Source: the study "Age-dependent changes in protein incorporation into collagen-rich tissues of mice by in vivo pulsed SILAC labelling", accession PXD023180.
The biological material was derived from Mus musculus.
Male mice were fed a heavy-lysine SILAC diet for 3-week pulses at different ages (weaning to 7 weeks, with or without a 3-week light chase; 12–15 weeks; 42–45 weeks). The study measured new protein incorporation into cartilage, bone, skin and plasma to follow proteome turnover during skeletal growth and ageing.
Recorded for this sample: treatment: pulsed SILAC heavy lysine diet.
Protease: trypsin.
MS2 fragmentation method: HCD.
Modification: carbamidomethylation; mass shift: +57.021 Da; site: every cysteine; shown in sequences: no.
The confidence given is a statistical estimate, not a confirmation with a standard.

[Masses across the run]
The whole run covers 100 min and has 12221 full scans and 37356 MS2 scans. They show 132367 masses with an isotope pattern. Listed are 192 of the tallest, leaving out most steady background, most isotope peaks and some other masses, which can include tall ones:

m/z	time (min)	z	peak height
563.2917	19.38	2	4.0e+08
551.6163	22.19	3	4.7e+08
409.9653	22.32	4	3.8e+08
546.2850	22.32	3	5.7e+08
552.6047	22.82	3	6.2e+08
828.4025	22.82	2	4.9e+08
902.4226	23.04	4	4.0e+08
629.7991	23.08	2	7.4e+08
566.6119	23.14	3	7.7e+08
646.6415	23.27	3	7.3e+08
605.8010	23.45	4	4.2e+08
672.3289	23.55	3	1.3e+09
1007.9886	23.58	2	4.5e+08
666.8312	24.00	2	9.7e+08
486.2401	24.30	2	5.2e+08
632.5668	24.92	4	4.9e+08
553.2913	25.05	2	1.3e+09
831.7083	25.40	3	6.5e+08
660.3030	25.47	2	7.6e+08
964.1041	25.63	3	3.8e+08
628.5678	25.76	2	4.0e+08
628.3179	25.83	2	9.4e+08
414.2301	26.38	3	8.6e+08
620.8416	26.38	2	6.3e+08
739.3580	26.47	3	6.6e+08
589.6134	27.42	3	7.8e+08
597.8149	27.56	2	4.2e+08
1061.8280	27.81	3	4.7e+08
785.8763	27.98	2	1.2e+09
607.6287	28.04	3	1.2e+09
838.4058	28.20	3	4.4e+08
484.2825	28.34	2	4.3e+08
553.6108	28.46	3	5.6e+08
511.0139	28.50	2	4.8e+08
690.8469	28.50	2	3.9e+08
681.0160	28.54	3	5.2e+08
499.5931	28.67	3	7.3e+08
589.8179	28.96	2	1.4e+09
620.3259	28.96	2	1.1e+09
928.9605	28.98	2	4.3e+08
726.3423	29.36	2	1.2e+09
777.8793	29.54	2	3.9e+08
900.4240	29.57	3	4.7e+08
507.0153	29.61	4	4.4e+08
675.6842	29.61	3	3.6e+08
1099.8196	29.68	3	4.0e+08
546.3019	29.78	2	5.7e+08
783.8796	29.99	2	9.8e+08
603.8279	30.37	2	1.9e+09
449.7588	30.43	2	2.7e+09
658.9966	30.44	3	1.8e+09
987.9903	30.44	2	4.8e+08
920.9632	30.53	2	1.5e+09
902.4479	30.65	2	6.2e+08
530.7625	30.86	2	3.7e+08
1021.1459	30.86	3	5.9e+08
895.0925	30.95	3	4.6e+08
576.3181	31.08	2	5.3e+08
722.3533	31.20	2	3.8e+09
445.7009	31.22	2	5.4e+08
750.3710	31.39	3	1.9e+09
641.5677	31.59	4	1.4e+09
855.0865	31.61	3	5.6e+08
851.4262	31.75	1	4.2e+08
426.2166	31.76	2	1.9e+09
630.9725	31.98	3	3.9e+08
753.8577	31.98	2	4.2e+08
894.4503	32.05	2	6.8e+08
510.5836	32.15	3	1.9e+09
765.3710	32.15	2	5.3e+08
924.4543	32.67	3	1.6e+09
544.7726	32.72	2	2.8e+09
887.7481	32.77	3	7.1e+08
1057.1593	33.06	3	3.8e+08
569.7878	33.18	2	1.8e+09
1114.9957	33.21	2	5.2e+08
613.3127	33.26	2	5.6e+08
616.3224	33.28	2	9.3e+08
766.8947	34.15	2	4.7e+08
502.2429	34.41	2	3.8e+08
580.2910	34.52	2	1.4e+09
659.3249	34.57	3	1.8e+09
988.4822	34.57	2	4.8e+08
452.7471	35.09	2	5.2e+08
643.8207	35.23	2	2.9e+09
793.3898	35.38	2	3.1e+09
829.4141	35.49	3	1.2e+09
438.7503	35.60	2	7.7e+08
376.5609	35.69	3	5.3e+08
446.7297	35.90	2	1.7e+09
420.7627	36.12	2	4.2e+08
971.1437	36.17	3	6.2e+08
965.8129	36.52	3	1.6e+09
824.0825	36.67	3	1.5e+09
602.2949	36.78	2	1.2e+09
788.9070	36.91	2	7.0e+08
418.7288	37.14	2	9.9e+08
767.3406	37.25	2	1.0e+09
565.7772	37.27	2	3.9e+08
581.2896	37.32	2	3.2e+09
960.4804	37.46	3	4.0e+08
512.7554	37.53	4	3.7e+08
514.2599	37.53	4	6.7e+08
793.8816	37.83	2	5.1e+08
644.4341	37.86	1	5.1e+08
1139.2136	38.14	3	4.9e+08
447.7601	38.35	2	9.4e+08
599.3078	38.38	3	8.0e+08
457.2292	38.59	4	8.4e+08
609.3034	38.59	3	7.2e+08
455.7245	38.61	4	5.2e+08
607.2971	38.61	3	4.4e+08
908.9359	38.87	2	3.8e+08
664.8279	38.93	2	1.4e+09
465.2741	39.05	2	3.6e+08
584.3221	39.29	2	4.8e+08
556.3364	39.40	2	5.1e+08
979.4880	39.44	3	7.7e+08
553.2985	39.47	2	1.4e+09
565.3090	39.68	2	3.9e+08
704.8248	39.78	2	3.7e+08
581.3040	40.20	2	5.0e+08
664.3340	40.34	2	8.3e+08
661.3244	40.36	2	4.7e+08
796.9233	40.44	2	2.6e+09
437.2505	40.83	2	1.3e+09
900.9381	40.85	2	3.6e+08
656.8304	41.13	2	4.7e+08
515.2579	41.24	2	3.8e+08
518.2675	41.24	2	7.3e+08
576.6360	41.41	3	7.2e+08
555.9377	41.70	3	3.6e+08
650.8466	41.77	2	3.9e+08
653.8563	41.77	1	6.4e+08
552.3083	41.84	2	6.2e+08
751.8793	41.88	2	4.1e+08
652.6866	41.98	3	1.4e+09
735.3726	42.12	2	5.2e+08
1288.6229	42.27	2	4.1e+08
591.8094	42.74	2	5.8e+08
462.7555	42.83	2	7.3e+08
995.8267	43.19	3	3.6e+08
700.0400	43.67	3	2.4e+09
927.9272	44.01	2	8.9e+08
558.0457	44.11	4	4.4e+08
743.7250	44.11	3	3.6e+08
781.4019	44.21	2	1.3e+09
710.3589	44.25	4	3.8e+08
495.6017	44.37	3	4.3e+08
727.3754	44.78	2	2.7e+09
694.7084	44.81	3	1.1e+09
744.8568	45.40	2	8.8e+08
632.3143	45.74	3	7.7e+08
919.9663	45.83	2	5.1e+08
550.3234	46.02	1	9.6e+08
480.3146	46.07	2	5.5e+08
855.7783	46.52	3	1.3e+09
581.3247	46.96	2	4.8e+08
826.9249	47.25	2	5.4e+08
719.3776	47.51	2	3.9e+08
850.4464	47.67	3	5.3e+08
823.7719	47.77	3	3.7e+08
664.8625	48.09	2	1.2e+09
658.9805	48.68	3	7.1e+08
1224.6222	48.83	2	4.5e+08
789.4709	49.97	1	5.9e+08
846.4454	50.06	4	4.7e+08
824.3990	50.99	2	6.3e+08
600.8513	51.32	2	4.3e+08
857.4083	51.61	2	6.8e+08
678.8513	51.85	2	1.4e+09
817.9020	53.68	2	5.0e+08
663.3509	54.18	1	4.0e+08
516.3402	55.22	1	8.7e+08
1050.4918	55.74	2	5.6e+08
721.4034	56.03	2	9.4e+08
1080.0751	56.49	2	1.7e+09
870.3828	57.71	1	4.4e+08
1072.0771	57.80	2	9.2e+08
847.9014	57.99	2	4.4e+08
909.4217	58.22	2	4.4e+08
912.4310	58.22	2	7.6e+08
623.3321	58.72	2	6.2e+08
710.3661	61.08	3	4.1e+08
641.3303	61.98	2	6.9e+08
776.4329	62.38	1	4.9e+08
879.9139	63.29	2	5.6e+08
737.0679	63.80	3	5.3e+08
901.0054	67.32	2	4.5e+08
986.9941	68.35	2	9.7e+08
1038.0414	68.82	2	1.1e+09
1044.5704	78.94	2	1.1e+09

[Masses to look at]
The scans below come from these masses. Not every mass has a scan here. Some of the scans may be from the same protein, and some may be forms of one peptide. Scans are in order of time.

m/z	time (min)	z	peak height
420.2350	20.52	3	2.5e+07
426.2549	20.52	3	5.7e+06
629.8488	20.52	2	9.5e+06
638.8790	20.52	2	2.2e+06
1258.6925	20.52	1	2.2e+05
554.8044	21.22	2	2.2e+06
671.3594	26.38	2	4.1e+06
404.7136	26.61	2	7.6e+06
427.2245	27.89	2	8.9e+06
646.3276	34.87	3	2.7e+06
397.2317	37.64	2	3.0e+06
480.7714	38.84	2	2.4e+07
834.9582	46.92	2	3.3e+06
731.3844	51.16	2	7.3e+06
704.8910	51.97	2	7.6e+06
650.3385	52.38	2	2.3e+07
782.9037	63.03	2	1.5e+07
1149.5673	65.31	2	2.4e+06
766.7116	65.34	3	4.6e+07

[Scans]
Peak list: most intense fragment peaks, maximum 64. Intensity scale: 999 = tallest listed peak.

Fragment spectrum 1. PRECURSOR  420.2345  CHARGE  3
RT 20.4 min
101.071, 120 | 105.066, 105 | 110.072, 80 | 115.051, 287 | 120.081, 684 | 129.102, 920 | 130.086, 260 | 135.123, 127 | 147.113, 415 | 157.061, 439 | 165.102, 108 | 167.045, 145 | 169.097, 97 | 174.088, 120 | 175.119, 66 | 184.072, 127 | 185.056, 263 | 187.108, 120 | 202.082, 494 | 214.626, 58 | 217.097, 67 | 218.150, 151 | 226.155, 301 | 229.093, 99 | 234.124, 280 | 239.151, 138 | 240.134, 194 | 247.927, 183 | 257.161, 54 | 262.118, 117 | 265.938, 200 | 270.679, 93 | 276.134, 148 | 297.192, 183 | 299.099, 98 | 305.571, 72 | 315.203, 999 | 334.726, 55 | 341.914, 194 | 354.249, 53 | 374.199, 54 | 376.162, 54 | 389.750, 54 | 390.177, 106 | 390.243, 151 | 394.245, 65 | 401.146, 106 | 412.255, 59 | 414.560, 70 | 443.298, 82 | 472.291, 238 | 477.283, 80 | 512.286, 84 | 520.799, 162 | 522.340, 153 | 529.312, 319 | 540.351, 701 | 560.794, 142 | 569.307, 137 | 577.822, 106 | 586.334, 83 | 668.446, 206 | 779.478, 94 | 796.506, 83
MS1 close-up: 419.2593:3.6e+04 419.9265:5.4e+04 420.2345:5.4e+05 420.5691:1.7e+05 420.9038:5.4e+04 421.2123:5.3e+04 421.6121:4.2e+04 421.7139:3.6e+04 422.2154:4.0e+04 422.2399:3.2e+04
Interpreted peaks:
* 147.113 = y1
* 218.150 = y2
* 315.203 = y3
* 443.298 = y4
* 540.351 = y5
* 270.679 = y5^2+
* 668.446 = y6
* 334.726 = y6^2+
* 796.506 = y7
* 472.291 = y8^2+
* 529.312 = y9^2+
* 586.334 = y10^2+
* 202.082 = b2
* 129.102 = y1-H2O
* 130.086 = y1-NH3
* 297.192 = y3-H2O
* 779.478 = y7-NH3
* 390.243 = y7-NH3^2+
* 520.799 = y9-NH3^2+
* 577.822 = y10-NH3^2+
* 184.072 = b2-H2O
* 185.056 = b2-NH3
* 299.099 = b3-NH3
* 174.088 = a2
* 414.560 = parent-NH3^3+
* 169.097 = int. PA
* 226.155 = int. KP
* 229.093 = int. NN
* 234.124 = int. NF-CO
* 257.161 = int. QK
* 262.118 = int. NF
* 276.134 = int. FQ
* 354.249 = int. KPK
* 376.162 = int. NNF
* 390.177 = int. NFQ
* 394.245 = int. PKPA
* 101.071 = Q immonium
* 120.081 = F immonium
Best candidate: SNNFQKPKPAK
Posterior probability: 0.99

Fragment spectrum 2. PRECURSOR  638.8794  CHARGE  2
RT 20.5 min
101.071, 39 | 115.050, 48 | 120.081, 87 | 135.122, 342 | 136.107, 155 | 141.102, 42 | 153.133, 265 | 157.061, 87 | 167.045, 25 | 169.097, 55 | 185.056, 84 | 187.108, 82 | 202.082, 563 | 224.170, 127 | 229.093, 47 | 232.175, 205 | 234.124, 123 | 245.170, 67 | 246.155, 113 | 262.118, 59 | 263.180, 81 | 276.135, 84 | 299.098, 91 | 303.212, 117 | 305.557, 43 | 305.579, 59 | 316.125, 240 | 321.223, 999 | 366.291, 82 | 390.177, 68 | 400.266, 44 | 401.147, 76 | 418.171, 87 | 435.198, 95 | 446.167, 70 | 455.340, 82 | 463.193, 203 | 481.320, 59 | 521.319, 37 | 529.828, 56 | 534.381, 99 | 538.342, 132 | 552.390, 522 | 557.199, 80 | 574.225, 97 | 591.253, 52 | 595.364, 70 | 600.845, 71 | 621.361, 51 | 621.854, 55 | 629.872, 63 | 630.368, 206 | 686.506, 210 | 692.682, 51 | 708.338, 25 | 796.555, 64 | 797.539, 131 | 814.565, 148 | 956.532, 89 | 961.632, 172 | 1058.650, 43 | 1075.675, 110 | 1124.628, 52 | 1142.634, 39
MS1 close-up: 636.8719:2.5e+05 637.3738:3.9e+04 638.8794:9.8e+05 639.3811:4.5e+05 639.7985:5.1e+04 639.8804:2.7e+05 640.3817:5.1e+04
Relative to scan 1, the neutral mass is about 18.06 Da heavier. Recurring here: scan 1's b2. Shifted by that mass, divided by the ion's charge: that scan's y6 to 686.506, y7 to 814.565, y8^2+ to 481.320, y9^2+ to 538.342, y10^2+ to 595.364.
Interpreted peaks:
* 153.133 = y1
* 224.170 = y2
* 321.223 = y3
* 455.340 = y4
* 552.390 = y5
* 686.506 = y6
* 814.565 = y7
* 961.632 = y8
* 481.320 = y8^2+
* 1075.675 = y9
* 538.342 = y9^2+
* 595.364 = y10^2+
* 202.082 = b2
* 316.125 = b3
* 463.193 = b4
* 591.253 = b5
* 956.532 = b8
* 1124.628 = b10
* 135.122 = y1-H2O
* 136.107 = y1-NH3
* 303.212 = y3-H2O
* 797.539 = y7-NH3
* 1058.650 = y9-NH3
* 529.828 = y9-NH3^2+
* 185.056 = b2-NH3
* 299.098 = b3-NH3
* 446.167 = b4-NH3
* 574.225 = b5-NH3
* 708.338 = b6-NH3
* 435.198 = a4
* 629.872 = parent-H2O^2+
* 630.368 = parent-NH3^2+
* 141.102 = int. PA-CO
* 169.097 = int. PA
* 229.093 = int. NN
* 232.175 = int. K[Label:13C(6)]P
* 234.124 = int. NF-CO
* 262.118 = int. NF
* 263.180 = int. QK[Label:13C(6)]
* 276.135 = int. FQ
* 366.291 = int. K[Label:13C(6)]PK[Label:13C(6)]
* 390.177 = int. NFQ
* 400.266 = int. PK[Label:13C(6)]PA
* 101.071 = Q immonium
* 120.081 = F immonium
Best candidate: SNNFQK[Label:13C(6)]PK[Label:13C(6)]PAK[Label:13C(6)]
Posterior probability: 0.99

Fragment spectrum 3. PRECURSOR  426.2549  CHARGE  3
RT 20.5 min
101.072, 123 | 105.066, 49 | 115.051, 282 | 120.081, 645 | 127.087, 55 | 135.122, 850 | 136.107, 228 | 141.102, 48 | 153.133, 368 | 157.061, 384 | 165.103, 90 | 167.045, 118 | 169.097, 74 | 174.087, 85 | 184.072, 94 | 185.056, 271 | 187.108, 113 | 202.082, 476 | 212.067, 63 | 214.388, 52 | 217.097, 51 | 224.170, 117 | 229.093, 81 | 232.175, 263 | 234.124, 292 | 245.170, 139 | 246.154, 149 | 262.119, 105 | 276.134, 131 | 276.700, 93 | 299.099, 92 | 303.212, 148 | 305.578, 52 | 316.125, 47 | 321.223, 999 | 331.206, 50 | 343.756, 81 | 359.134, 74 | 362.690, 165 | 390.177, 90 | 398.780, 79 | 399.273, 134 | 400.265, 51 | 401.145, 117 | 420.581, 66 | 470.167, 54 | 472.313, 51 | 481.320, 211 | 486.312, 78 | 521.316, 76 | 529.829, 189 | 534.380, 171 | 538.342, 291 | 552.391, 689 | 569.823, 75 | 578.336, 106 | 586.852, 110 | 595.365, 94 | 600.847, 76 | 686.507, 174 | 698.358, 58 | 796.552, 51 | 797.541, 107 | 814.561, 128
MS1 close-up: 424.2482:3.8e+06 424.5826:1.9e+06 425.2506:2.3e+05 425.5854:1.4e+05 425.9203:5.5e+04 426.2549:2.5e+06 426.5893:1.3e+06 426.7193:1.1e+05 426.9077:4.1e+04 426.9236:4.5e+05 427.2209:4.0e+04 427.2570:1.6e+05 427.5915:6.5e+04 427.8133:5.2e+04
The same neutral mass as scan 2, in a different charge state and at about the same time. Recurring here: scan 2's y2, y3, y5, y6, y7, y8^2+, y9^2+ and y10^2+.
Interpreted peaks:
* 153.133 = y1
* 224.170 = y2
* 321.223 = y3
* 552.391 = y5
* 276.700 = y5^2+
* 686.507 = y6
* 343.756 = y6^2+
* 814.561 = y7
* 481.320 = y8^2+
* 538.342 = y9^2+
* 595.365 = y10^2+
* 202.082 = b2
* 316.125 = b3
* 135.122 = y1-H2O
* 136.107 = y1-NH3
* 303.212 = y3-H2O
* 797.541 = y7-NH3
* 399.273 = y7-NH3^2+
* 529.829 = y9-NH3^2+
* 586.852 = y10-NH3^2+
* 184.072 = b2-H2O
* 185.056 = b2-NH3
* 299.099 = b3-NH3
* 174.087 = a2
* 420.581 = parent-NH3^3+
* 141.102 = int. PA-CO
* 169.097 = int. PA
* 229.093 = int. NN
* 232.175 = int. K[Label:13C(6)]P
* 234.124 = int. NF-CO
* 262.119 = int. NF
* 276.134 = int. FQ
* 390.177 = int. NFQ
* 400.265 = int. PK[Label:13C(6)]PA
* 101.072 = Q immonium
* 120.081 = F immonium
Best candidate: SNNFQK[Label:13C(6)]PK[Label:13C(6)]PAK[Label:13C(6)]
Posterior probability: 0.99

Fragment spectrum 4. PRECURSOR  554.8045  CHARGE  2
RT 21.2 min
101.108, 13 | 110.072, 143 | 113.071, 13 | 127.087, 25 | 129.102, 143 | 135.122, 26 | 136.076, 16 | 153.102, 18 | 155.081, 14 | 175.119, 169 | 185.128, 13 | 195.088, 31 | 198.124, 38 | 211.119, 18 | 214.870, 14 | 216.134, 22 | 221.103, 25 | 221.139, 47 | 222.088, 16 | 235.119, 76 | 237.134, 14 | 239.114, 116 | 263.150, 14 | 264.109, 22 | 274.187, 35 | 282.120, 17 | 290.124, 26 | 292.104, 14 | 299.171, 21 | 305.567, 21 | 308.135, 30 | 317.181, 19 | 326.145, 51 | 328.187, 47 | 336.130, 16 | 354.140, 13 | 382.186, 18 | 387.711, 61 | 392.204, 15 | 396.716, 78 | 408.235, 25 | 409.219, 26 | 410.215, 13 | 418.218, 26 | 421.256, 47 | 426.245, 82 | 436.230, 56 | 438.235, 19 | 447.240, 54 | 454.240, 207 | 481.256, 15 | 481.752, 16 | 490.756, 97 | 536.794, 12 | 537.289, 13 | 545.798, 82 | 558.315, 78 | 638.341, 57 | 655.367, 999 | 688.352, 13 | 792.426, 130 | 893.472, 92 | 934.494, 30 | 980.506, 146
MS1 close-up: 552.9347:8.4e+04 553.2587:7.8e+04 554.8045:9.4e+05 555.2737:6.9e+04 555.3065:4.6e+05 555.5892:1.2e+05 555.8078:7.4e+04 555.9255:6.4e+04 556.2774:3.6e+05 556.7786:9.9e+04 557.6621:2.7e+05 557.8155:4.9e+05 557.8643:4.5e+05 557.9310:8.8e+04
Interpreted peaks:
* 175.119 = y1
* 274.187 = y2
* 421.256 = y3
* 558.315 = y4
* 655.367 = y5
* 328.187 = y5^2+
* 792.426 = y6
* 396.716 = y6^2+
* 893.472 = y7
* 447.240 = y7^2+
* 980.506 = y8
* 490.756 = y8^2+
* 216.134 = b2
* 317.181 = b3
* 454.240 = b4
* 688.352 = b6
* 418.218 = b7^2+
* 934.494 = b8
* 638.341 = y5-NH3
* 438.235 = y7-H2O^2+
* 481.752 = y8-H2O^2+
* 198.124 = b2-H2O
* 299.171 = b3-H2O
* 436.230 = b4-H2O
* 101.108 = a1
* 426.245 = a4
* 545.798 = parent-H2O^2+
* 211.119 = int. TH-CO
* 221.103 = int. TH-H2O
* 235.119 = int. HP
* 239.114 = int. TH
* 308.135 = int. STH-H2O
* 326.145 = int. STH
* 382.186 = int. PHF
* 481.256 = int. PHFV
* 110.072 = H immonium
Best candidate: KSTHPHFVR
Posterior probability: 0.99

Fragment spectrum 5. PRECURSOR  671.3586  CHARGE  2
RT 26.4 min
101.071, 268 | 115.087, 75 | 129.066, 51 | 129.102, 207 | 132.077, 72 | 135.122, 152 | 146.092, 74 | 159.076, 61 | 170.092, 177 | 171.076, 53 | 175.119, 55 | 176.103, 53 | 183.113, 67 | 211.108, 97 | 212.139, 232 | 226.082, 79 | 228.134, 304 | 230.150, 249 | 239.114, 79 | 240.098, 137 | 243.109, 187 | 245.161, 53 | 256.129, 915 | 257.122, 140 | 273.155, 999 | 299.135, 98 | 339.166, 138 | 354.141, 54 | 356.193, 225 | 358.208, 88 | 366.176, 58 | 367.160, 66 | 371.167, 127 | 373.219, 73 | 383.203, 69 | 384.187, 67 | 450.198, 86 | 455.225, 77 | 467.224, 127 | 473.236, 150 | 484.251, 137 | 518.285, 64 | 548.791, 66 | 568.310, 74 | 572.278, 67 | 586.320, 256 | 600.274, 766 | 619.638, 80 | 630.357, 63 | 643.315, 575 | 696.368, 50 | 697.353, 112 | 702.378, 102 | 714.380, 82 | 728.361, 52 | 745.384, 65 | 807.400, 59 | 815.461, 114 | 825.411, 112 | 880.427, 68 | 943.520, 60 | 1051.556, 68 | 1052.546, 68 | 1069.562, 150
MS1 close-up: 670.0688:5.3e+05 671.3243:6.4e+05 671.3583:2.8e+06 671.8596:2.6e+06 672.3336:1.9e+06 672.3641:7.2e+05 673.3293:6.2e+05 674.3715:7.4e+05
Interpreted peaks:
* 176.103 = y1
* 273.155 = y2
* 630.357 = y5
* 745.384 = y6
* 228.134 = b2
* 356.193 = b3
* 484.251 = b4
* 1069.562 = b9
* 159.076 = y1-NH3
* 256.129 = y2-NH3
* 383.203 = y3-H2O
* 384.187 = y3-NH3
* 728.361 = y6-NH3
* 548.791 = y9-H2O^2+
* 211.108 = b2-NH3
* 339.166 = b3-NH3
* 467.224 = b4-NH3
* 1051.556 = b9-H2O
* 1052.546 = b9-NH3
* 358.208 = int. TKQ
* 371.167 = int. NQQ
* 473.236 = int. DTKQ
* 101.071 = Q immonium
Best candidate: INQQLDTKQPR[Deamidated]
Posterior probability: 0.90

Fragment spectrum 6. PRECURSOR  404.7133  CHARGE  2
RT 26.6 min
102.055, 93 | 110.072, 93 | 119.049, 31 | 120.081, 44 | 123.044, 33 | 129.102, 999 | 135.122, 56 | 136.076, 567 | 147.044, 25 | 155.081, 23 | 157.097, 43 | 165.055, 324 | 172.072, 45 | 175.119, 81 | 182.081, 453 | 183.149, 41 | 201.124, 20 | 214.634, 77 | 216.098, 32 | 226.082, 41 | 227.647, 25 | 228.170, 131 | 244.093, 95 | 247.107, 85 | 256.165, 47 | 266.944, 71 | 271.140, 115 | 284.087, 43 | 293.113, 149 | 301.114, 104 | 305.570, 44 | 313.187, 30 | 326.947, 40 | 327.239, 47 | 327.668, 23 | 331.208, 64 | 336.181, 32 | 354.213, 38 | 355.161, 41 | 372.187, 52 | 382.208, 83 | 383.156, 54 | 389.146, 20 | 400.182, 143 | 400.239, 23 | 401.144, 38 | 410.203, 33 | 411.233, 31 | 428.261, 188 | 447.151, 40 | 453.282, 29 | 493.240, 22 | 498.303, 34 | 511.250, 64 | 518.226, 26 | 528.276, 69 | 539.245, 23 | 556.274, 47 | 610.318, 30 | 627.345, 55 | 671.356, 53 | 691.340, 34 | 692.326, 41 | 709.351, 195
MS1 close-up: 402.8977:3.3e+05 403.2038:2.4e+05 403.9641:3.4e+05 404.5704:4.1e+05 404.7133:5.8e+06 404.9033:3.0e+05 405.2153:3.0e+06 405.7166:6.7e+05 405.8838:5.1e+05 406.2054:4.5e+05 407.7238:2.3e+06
Interpreted peaks:
* 182.081 = y1
* 709.351 = y6
* 228.170 = b2
* 327.239 = b3
* 498.303 = b5
* 627.345 = b6
* 293.113 = y2-H2O
* 691.340 = y6-H2O
* 692.326 = y6-NH3
* 610.318 = b6-NH3
* 271.140 = int. VGN
* 301.114 = int. GNE
* 400.182 = int. VGNE
* 102.055 = E immonium
* 136.076 = Y immonium
Best candidate: VKVGNEY
Posterior probability: 0.95

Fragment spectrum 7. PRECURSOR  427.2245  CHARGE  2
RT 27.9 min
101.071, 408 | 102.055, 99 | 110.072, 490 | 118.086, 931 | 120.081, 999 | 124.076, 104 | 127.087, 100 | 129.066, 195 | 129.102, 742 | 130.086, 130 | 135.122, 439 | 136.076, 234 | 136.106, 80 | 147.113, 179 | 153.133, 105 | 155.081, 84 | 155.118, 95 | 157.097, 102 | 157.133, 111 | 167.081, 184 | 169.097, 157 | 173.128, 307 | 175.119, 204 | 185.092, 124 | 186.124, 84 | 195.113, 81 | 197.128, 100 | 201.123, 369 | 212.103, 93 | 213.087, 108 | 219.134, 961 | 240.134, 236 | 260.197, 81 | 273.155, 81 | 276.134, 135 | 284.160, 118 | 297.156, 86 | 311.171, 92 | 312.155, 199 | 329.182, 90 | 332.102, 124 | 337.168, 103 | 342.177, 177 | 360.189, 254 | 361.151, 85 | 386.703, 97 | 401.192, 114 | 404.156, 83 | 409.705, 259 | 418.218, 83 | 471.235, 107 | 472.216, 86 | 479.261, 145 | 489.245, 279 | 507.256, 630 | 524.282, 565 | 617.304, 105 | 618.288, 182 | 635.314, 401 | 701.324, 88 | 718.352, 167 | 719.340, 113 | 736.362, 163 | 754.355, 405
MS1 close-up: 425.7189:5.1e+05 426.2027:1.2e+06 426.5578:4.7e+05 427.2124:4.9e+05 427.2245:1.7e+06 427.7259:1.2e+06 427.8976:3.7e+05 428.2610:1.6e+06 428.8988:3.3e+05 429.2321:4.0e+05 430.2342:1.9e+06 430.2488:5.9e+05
Interpreted peaks:
* 118.086 = y1
* 219.134 = y2
* 186.124 = b2
* 273.155 = b3
* 360.189 = b4
* 507.256 = b5
* 635.314 = b6
* 736.362 = b7
* 201.123 = y2-H2O
* 329.182 = y3-H2O
* 169.097 = b2-NH3
* 342.177 = b4-H2O
* 489.245 = b5-H2O
* 617.304 = b6-H2O
* 618.288 = b6-NH3
* 718.352 = b7-H2O
* 719.340 = b7-NH3
* 479.261 = a5
* 418.218 = parent-H2O^2+
* 276.134 = int. FQ
* 101.071 = Q immonium
* 120.081 = F immonium
Best candidate: KGSSFQTV
Posterior probability: 0.99

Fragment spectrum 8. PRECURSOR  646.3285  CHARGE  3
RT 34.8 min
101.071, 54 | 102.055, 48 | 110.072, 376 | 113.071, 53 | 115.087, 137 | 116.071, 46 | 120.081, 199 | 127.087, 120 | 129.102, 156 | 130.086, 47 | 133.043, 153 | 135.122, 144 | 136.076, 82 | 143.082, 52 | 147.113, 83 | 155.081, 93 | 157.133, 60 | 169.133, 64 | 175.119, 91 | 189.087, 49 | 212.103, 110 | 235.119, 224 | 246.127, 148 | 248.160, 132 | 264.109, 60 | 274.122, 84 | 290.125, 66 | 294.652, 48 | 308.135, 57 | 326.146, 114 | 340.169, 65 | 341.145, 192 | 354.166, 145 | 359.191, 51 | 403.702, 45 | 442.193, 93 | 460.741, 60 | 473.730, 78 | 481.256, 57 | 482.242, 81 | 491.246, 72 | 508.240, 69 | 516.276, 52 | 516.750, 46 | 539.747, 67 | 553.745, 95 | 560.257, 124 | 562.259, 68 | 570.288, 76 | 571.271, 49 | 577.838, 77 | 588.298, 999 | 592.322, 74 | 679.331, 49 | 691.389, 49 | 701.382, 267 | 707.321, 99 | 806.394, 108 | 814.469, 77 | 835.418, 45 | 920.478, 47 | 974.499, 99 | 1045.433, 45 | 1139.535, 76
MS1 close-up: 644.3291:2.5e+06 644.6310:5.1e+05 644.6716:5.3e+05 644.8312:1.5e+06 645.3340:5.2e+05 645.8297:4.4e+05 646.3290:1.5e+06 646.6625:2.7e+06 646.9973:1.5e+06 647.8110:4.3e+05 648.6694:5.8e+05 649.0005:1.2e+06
Interpreted peaks:
* 147.113 = y1
* 248.160 = y2
* 491.246 = y4
* 246.127 = y4^2+
* 588.298 = y5
* 294.652 = y5^2+
* 701.382 = y6
* 814.469 = y7
* 974.499 = y8
* 189.087 = b2
* 326.146 = b3
* 212.103 = b4^2+
* 560.257 = b5
* 707.321 = b6
* 354.166 = b6^2+
* 806.394 = b7
* 403.702 = b7^2+
* 482.242 = b8^2+
* 562.259 = b9^2+
* 129.102 = y1-H2O
* 130.086 = y1-NH3
* 116.071 = y2-NH3^2+
* 359.191 = y3-H2O
* 570.288 = y5-H2O
* 571.271 = y5-NH3
* 308.135 = b3-H2O
* 473.730 = b8-NH3^2+
* 553.745 = b9-NH3^2+
* 679.331 = a6
* 235.119 = int. HP
* 274.122 = int. CI
* 341.145 = int. PNE
* 442.193 = int. PNET
* 481.256 = int. PHFV
* 102.055 = E immonium
* 110.072 = H immonium
* 120.081 = F immonium
* 133.043 = C(cam) immonium
Best candidate: STHPHFVR[Deamidated]CIIPNETK
Posterior probability: 0.45
Could also be: STHPHFVR[Deamidated]CLIPNETK (0.45)

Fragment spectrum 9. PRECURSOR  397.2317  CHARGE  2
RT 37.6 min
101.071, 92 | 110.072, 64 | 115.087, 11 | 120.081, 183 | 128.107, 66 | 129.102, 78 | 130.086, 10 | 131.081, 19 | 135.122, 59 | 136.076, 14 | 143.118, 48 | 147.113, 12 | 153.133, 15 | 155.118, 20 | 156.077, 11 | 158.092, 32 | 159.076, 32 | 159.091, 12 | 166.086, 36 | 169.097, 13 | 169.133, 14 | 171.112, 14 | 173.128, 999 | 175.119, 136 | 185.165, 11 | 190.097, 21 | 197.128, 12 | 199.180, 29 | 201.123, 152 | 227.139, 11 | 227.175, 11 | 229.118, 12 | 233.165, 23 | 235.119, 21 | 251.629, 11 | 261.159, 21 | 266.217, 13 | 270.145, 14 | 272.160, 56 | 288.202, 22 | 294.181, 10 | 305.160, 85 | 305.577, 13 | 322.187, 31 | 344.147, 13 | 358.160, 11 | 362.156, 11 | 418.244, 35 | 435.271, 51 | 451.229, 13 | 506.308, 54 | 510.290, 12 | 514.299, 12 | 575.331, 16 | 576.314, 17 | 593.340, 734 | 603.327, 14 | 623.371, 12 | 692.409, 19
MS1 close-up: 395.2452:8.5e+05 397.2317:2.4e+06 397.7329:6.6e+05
Interpreted peaks:
* 175.119 = y1
* 322.187 = y2
* 435.271 = y3
* 506.308 = y4
* 593.340 = y5
* 692.409 = y6
* 201.123 = b2
* 158.092 = y1-NH3
* 305.160 = y2-NH3
* 418.244 = y3-NH3
* 575.331 = y5-H2O
* 576.314 = y5-NH3
* 270.145 = b3-H2O
* 173.128 = a2
* 131.081 = int. SA-CO
* 159.076 = int. SA
* 233.165 = int. LF-CO
* 261.159 = int. LF
* 272.160 = int. SAL
* 120.081 = F immonium
Best candidate: TVSALFR
Posterior probability: 0.99

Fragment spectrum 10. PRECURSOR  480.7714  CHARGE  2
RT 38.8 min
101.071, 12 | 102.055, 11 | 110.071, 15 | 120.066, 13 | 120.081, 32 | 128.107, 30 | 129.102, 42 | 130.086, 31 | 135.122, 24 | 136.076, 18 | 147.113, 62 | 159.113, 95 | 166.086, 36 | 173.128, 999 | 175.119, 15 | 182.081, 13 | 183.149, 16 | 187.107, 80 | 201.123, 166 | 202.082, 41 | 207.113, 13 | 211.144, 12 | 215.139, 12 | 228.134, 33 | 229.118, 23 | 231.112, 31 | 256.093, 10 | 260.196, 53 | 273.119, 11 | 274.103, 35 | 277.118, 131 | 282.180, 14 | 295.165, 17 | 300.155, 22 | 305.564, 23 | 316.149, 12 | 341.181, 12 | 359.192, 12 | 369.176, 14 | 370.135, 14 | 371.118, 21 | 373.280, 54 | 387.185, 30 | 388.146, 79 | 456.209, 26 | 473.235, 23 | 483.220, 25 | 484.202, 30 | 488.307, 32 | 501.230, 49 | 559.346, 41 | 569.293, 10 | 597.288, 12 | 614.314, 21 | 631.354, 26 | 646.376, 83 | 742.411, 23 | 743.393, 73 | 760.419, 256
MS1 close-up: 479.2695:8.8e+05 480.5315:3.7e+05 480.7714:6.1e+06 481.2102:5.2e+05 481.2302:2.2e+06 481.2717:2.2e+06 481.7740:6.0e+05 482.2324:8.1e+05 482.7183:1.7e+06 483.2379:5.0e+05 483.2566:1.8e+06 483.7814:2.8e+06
Interpreted peaks:
* 147.113 = y1
* 260.196 = y2
* 373.280 = y3
* 488.307 = y4
* 559.346 = y5
* 646.376 = y6
* 760.419 = y7
* 201.123 = b2
* 473.235 = b5
* 129.102 = y1-H2O
* 130.086 = y1-NH3
* 742.411 = y7-H2O
* 743.393 = y7-NH3
* 456.209 = b5-NH3
* 173.128 = a2
* 202.082 = int. NS
* 228.134 = int. LN
* 229.118 = int. DL
* 256.093 = int. SAD-H2O
* 273.119 = int. NSA
* 274.103 = int. SAD
* 300.155 = int. ADL
* 387.185 = int. SADL
* 388.146 = int. NSAD
Best candidate: SLNSADLLK
Posterior probability: 0.99

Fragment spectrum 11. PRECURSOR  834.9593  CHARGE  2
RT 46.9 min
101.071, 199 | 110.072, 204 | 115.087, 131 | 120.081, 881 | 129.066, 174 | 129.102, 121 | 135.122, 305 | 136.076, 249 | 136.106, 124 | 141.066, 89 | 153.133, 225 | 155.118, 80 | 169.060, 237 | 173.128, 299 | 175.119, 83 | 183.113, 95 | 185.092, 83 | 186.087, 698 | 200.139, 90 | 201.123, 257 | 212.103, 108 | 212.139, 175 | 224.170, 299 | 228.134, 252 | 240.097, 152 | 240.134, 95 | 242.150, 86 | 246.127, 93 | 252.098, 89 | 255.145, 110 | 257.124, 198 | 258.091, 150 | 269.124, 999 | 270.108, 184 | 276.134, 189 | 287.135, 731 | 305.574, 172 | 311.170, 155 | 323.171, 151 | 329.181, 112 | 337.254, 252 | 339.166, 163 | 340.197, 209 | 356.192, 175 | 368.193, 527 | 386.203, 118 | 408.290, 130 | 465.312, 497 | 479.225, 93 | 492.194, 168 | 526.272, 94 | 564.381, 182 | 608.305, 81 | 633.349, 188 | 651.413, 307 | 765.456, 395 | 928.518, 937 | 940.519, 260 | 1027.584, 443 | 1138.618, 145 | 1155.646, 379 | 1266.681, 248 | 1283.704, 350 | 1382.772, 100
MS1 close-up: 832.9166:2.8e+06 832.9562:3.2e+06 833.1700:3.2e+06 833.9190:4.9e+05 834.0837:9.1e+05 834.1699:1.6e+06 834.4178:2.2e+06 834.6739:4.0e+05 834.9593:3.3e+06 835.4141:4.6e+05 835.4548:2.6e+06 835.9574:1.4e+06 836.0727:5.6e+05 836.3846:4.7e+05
Interpreted peaks:
* 153.133 = y1
* 224.170 = y2
* 337.254 = y3
* 408.290 = y4
* 465.312 = y5
* 564.381 = y6
* 651.413 = y7
* 765.456 = y8
* 928.518 = y9
* 1027.584 = y10
* 1155.646 = y11
* 1283.704 = y12
* 1382.772 = y13
* 186.087 = b2
* 287.135 = b3
* 386.203 = b4
* 135.122 = y1-H2O
* 136.106 = y1-NH3
* 1138.618 = y11-NH3
* 1266.681 = y12-NH3
* 633.349 = y12-H2O^2+
* 169.060 = b2-NH3
* 269.124 = b3-H2O
* 270.108 = b3-NH3
* 368.193 = b4-H2O
* 129.066 = int. GA
* 173.128 = int. TV-CO
* 183.113 = int. TV-H2O
* 200.139 = int. VQ-CO
* 201.123 = int. TV
* 228.134 = int. VQ
* 242.150 = int. GAL
* 257.124 = int. QQ
* 311.170 = int. QTV-H2O
* 329.181 = int. QTV
* 356.192 = int. VQQ
* 101.071 = Q immonium
* 136.076 = Y immonium
Best candidate: GQTVQQVYNSVGALAK[Label:13C(6)]
Posterior probability: 0.90

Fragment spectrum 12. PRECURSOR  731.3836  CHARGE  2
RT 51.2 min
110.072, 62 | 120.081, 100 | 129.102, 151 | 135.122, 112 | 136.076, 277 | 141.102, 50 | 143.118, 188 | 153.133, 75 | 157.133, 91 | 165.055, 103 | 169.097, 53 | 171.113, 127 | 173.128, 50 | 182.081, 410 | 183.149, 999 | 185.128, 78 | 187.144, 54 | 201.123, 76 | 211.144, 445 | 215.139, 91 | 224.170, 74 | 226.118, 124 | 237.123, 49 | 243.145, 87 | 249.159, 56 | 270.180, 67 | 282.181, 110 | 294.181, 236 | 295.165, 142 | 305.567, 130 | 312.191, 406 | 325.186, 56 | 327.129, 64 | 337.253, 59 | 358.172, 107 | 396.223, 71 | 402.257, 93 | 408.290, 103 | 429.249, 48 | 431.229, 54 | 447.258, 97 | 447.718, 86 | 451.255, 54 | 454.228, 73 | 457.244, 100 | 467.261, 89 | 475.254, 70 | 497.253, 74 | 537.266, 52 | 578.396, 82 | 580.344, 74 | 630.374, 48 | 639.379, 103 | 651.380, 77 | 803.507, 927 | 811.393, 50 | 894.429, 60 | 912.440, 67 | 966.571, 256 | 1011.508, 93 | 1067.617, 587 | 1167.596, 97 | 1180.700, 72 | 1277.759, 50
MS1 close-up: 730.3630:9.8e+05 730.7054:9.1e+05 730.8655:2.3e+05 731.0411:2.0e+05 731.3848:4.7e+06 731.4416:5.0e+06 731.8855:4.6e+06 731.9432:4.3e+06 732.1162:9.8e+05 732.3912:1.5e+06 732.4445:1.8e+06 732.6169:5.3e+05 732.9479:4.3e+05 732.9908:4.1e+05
Interpreted peaks:
* 182.081 = y1
* 295.165 = y2
* 451.255 = y4
* 243.145 = b2
* 358.172 = b3
* 811.393 = b7
* 912.440 = b8
* 1011.508 = b9
* 1167.596 = b11
* 226.118 = b2-NH3
* 894.429 = b8-H2O
* 447.718 = b8-H2O^2+
* 497.253 = b9-H2O^2+
* 136.076 = Y immonium
Best candidate: NKDPLNETVVGLY
Posterior probability: 0.99

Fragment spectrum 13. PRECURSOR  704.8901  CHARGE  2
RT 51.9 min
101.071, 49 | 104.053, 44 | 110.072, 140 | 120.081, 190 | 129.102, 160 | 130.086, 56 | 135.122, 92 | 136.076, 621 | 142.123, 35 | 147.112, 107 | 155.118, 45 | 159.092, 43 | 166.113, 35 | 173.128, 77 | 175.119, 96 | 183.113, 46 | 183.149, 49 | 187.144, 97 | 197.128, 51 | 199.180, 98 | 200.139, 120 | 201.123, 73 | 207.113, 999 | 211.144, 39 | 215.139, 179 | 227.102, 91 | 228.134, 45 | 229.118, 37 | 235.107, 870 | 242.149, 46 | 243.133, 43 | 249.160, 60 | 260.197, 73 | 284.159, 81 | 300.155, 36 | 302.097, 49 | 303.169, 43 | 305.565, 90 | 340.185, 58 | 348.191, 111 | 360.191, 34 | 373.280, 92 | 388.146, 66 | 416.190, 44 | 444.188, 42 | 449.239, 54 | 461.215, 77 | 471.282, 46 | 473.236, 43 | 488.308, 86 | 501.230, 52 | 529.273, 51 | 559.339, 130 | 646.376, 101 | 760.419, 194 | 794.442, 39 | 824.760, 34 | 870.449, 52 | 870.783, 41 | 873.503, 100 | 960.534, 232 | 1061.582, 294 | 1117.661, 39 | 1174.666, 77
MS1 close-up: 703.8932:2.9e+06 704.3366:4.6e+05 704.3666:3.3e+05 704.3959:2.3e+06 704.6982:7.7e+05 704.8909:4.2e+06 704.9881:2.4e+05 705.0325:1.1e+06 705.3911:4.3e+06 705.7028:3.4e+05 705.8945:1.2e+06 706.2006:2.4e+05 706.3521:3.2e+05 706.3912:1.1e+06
Against scan 10, this peptide measures about 448.24 Da heavier. The peaks in common include scan 10's y1, y2, y3, y4, y5, y6 and y7.
Interpreted peaks:
* 147.112 = y1
* 260.197 = y2
* 373.280 = y3
* 488.308 = y4
* 559.339 = y5
* 646.376 = y6
* 760.419 = y7
* 873.503 = y8
* 960.534 = y9
* 1061.582 = y10
* 1174.666 = y11
* 235.107 = b2
* 348.191 = b3
* 449.239 = b4
* 129.102 = y1-H2O
* 130.086 = y1-NH3
* 471.282 = y4-NH3
* 207.113 = a2
* 173.128 = int. SL-CO
* 183.113 = int. SL-H2O
* 187.144 = int. LT-CO
* 197.128 = int. LT-H2O
* 200.139 = int. LN-CO
* 201.123 = int. SL
* 215.139 = int. LT
* 228.134 = int. LN
* 229.118 = int. DL
* 300.155 = int. ADL
* 388.146 = int. NSAD
* 136.076 = Y immonium
Best candidate: AYLTSLNSADLLK
Posterior probability: 0.99

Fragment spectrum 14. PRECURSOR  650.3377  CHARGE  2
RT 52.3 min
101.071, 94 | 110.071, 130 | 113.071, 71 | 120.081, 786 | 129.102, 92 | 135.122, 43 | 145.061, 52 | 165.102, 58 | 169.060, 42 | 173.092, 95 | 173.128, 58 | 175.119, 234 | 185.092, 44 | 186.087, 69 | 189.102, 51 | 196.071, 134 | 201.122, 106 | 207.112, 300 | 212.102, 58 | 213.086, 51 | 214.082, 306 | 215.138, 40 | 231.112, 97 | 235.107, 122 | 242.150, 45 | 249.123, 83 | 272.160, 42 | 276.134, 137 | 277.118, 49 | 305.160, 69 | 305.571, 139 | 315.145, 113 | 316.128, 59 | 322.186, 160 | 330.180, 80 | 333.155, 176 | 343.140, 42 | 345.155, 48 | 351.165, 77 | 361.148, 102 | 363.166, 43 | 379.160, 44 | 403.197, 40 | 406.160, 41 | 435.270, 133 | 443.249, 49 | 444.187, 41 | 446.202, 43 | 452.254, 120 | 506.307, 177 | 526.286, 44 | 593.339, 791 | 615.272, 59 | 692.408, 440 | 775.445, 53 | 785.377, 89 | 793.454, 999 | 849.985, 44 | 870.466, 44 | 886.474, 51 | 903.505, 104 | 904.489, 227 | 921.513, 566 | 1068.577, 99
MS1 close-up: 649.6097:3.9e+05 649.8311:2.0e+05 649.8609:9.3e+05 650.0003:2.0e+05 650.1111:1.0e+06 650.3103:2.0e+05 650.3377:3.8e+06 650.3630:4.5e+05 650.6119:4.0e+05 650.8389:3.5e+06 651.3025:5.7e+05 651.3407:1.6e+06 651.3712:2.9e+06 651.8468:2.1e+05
Compared with scan 9, the neutral mass is about 506.21 Da heavier. Recurring here: scan 9's y1, y2, y3, y4, y5 and y6.
Interpreted peaks:
* 175.119 = y1
* 322.186 = y2
* 435.270 = y3
* 506.307 = y4
* 593.339 = y5
* 692.408 = y6
* 793.454 = y7
* 921.513 = y8
* 1068.577 = y9
* 145.061 = b2
* 379.160 = b4
* 305.160 = y2-NH3
* 775.445 = y7-H2O
* 903.505 = y8-H2O
* 904.489 = y8-NH3
* 452.254 = y8-H2O^2+
* 526.286 = y9-NH3^2+
* 214.082 = b3-H2O
* 361.148 = b4-H2O
* 351.165 = a4
* 173.128 = int. TV-CO
* 201.122 = int. TV
* 207.112 = int. SF-CO
* 235.107 = int. SF
* 272.160 = int. SAL
* 276.134 = int. FQ
* 345.155 = int. SFQ-H2O
* 363.166 = int. SFQ
* 101.071 = Q immonium
* 120.081 = F immonium
Best candidate: GSSFQTVSALFR
Posterior probability: 0.99

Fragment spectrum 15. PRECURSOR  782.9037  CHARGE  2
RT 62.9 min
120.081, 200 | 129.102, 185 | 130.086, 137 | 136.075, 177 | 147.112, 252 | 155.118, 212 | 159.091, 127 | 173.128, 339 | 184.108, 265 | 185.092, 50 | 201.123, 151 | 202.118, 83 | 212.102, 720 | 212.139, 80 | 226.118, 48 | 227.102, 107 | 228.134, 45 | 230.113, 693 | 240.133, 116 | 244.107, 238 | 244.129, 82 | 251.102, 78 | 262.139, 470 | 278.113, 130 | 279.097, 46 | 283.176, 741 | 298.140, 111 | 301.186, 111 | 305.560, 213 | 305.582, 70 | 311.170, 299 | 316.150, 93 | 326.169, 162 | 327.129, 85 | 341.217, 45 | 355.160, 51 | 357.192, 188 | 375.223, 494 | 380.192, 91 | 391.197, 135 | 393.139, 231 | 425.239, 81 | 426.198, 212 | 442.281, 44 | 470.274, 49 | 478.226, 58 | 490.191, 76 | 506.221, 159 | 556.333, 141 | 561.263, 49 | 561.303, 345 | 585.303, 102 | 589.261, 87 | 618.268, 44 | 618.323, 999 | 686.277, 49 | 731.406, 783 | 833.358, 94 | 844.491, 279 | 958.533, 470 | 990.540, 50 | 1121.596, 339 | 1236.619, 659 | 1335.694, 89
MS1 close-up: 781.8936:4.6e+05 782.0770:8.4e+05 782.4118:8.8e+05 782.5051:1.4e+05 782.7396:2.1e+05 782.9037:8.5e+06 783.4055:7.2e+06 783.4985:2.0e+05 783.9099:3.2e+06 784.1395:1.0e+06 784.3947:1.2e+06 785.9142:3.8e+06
Interpreted peaks:
* 147.112 = y1
* 262.139 = y2
* 375.223 = y3
* 561.303 = y4
* 618.323 = y5
* 731.406 = y6
* 844.491 = y7
* 958.533 = y8
* 1121.596 = y9
* 1236.619 = y10
* 1335.694 = y11
* 230.113 = b3
* 129.102 = y1-H2O
* 130.086 = y1-NH3
* 244.129 = y2-H2O
* 212.102 = b3-H2O
* 311.170 = b4-H2O
* 426.198 = b5-H2O
* 589.261 = b6-H2O
* 202.118 = a3
* 173.128 = int. TV-CO
* 201.123 = int. TV
* 228.134 = int. NI
* 244.107 = int. GW
* 251.102 = int. DY-CO
* 278.113 = int. YN
* 279.097 = int. DY
* 298.140 = int. TVD-H2O
* 316.150 = int. TVD
* 341.217 = int. NII
* 357.192 = int. IGW
* 391.197 = int. YNI
* 393.139 = int. DYN
* 470.274 = int. IIGW
* 506.221 = int. DYNI
* 136.075 = Y immonium
* 159.091 = W immonium
Best candidate: AGTVDYNIIGWLDK
Posterior probability: 0.99

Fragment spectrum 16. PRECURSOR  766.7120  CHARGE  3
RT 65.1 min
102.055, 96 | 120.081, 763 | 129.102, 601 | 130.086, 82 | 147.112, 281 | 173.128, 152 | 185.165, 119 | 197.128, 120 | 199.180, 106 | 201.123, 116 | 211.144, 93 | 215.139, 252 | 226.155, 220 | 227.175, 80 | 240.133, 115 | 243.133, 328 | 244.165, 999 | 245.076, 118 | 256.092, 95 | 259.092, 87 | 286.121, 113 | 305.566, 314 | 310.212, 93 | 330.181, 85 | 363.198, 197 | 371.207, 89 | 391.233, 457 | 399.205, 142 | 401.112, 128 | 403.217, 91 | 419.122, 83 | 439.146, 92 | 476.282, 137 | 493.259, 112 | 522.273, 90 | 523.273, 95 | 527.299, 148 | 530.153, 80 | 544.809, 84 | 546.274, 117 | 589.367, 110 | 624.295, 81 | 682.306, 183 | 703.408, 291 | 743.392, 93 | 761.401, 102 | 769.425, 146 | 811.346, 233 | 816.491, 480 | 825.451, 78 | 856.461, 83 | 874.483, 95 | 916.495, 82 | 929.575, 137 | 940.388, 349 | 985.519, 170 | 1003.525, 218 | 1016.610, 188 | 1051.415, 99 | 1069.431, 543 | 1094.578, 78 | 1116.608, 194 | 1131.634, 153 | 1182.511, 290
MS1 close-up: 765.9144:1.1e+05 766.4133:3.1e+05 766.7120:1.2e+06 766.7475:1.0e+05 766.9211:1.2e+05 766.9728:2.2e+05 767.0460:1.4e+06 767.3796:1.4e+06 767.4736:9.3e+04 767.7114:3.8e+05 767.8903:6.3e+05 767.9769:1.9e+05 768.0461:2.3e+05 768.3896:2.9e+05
Interpreted peaks:
* 147.112 = y1
* 244.165 = y2
* 391.233 = y3
* 522.273 = y4
* 682.306 = y5
* 811.346 = y6
* 940.388 = y7
* 1069.431 = y8
* 1182.511 = y9
* 243.133 = b2
* 769.425 = b7
* 916.495 = b8
* 1003.525 = b9
* 1116.608 = b10
* 129.102 = y1-H2O
* 130.086 = y1-NH3
* 226.155 = y2-H2O
* 1051.415 = y8-H2O
* 985.519 = b9-H2O
* 493.259 = b9-H2O^2+
* 215.139 = a2
* 173.128 = int. SI-CO
* 199.180 = int. IL-CO
* 201.123 = int. SI
* 227.175 = int. IL
* 259.092 = int. EE
* 286.121 = int. PMG
* 399.205 = int. PMGI
* 401.112 = int. EEC-H2O
* 419.122 = int. EEC
* 439.146 = int. CMF
* 546.274 = int. PMGIF
* 102.055 = E immonium
* 120.081 = F immonium
Best candidate: IEKPMGIFSILEEECMFPK
Posterior probability: 0.99

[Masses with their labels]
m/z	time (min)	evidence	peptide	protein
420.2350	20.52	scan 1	SNNFQKPKPAK	Myh4 (or a close relative)
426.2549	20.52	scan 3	SNNFQK[Label:13C(6)]PK[Label:13C(6)]PAK[Label:13C(6)]	Myh4 (or a close relative)
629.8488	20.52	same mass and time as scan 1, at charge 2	SNNFQKPKPAK	Myh4 (or a close relative)
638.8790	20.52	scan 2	SNNFQK[Label:13C(6)]PK[Label:13C(6)]PAK[Label:13C(6)]	Myh4 (or a close relative)
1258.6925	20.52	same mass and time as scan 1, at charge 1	SNNFQKPKPAK	Myh4 (or a close relative)
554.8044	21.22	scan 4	KSTHPHFVR	Myh4
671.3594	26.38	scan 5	INQQLDTKQPR[Deamidated]	Myh4 (or a close relative)
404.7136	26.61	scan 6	VKVGNEY	Myh4 (or a close relative)
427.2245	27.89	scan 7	KGSSFQTV	Myh4 (or a close relative)
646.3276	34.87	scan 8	STHPHFVR[Deamidated]CIIPNETK (I or L uncertain)	Myh4 (or a close relative)
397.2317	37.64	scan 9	TVSALFR	Myh4 (or a close relative)
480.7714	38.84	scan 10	SLNSADLLK	Myh4
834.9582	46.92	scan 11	GQTVQQVYNSVGALAK[Label:13C(6)]	Myh4 (or a close relative)
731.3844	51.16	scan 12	NKDPLNETVVGLY	Myh4 (or a close relative)
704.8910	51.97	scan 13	AYLTSLNSADLLK	Myh4
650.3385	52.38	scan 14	GSSFQTVSALFR	Myh4 (or a close relative)
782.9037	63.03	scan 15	AGTVDYNIIGWLDK	Myh4
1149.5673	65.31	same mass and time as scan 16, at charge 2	IEKPMGIFSILEEECMFPK	Myh4 (or a close relative)
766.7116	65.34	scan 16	IEKPMGIFSILEEECMFPK	Myh4 (or a close relative)

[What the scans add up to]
- Scans 1, 2, 3, 4, 5, 6, 7, 8, 9, 10, 11, 12, 13, 14, 15 and 16: 14 peptides of Myosin-4 (Myh4, Q5SX39). These scans cover residues 388-400, 407-413, 417-432, 446-456, 527-545, 563-573, 586-612, 644-656 and 667-683 of its 1939 residues. 10 of the peptides could also come from a close relative.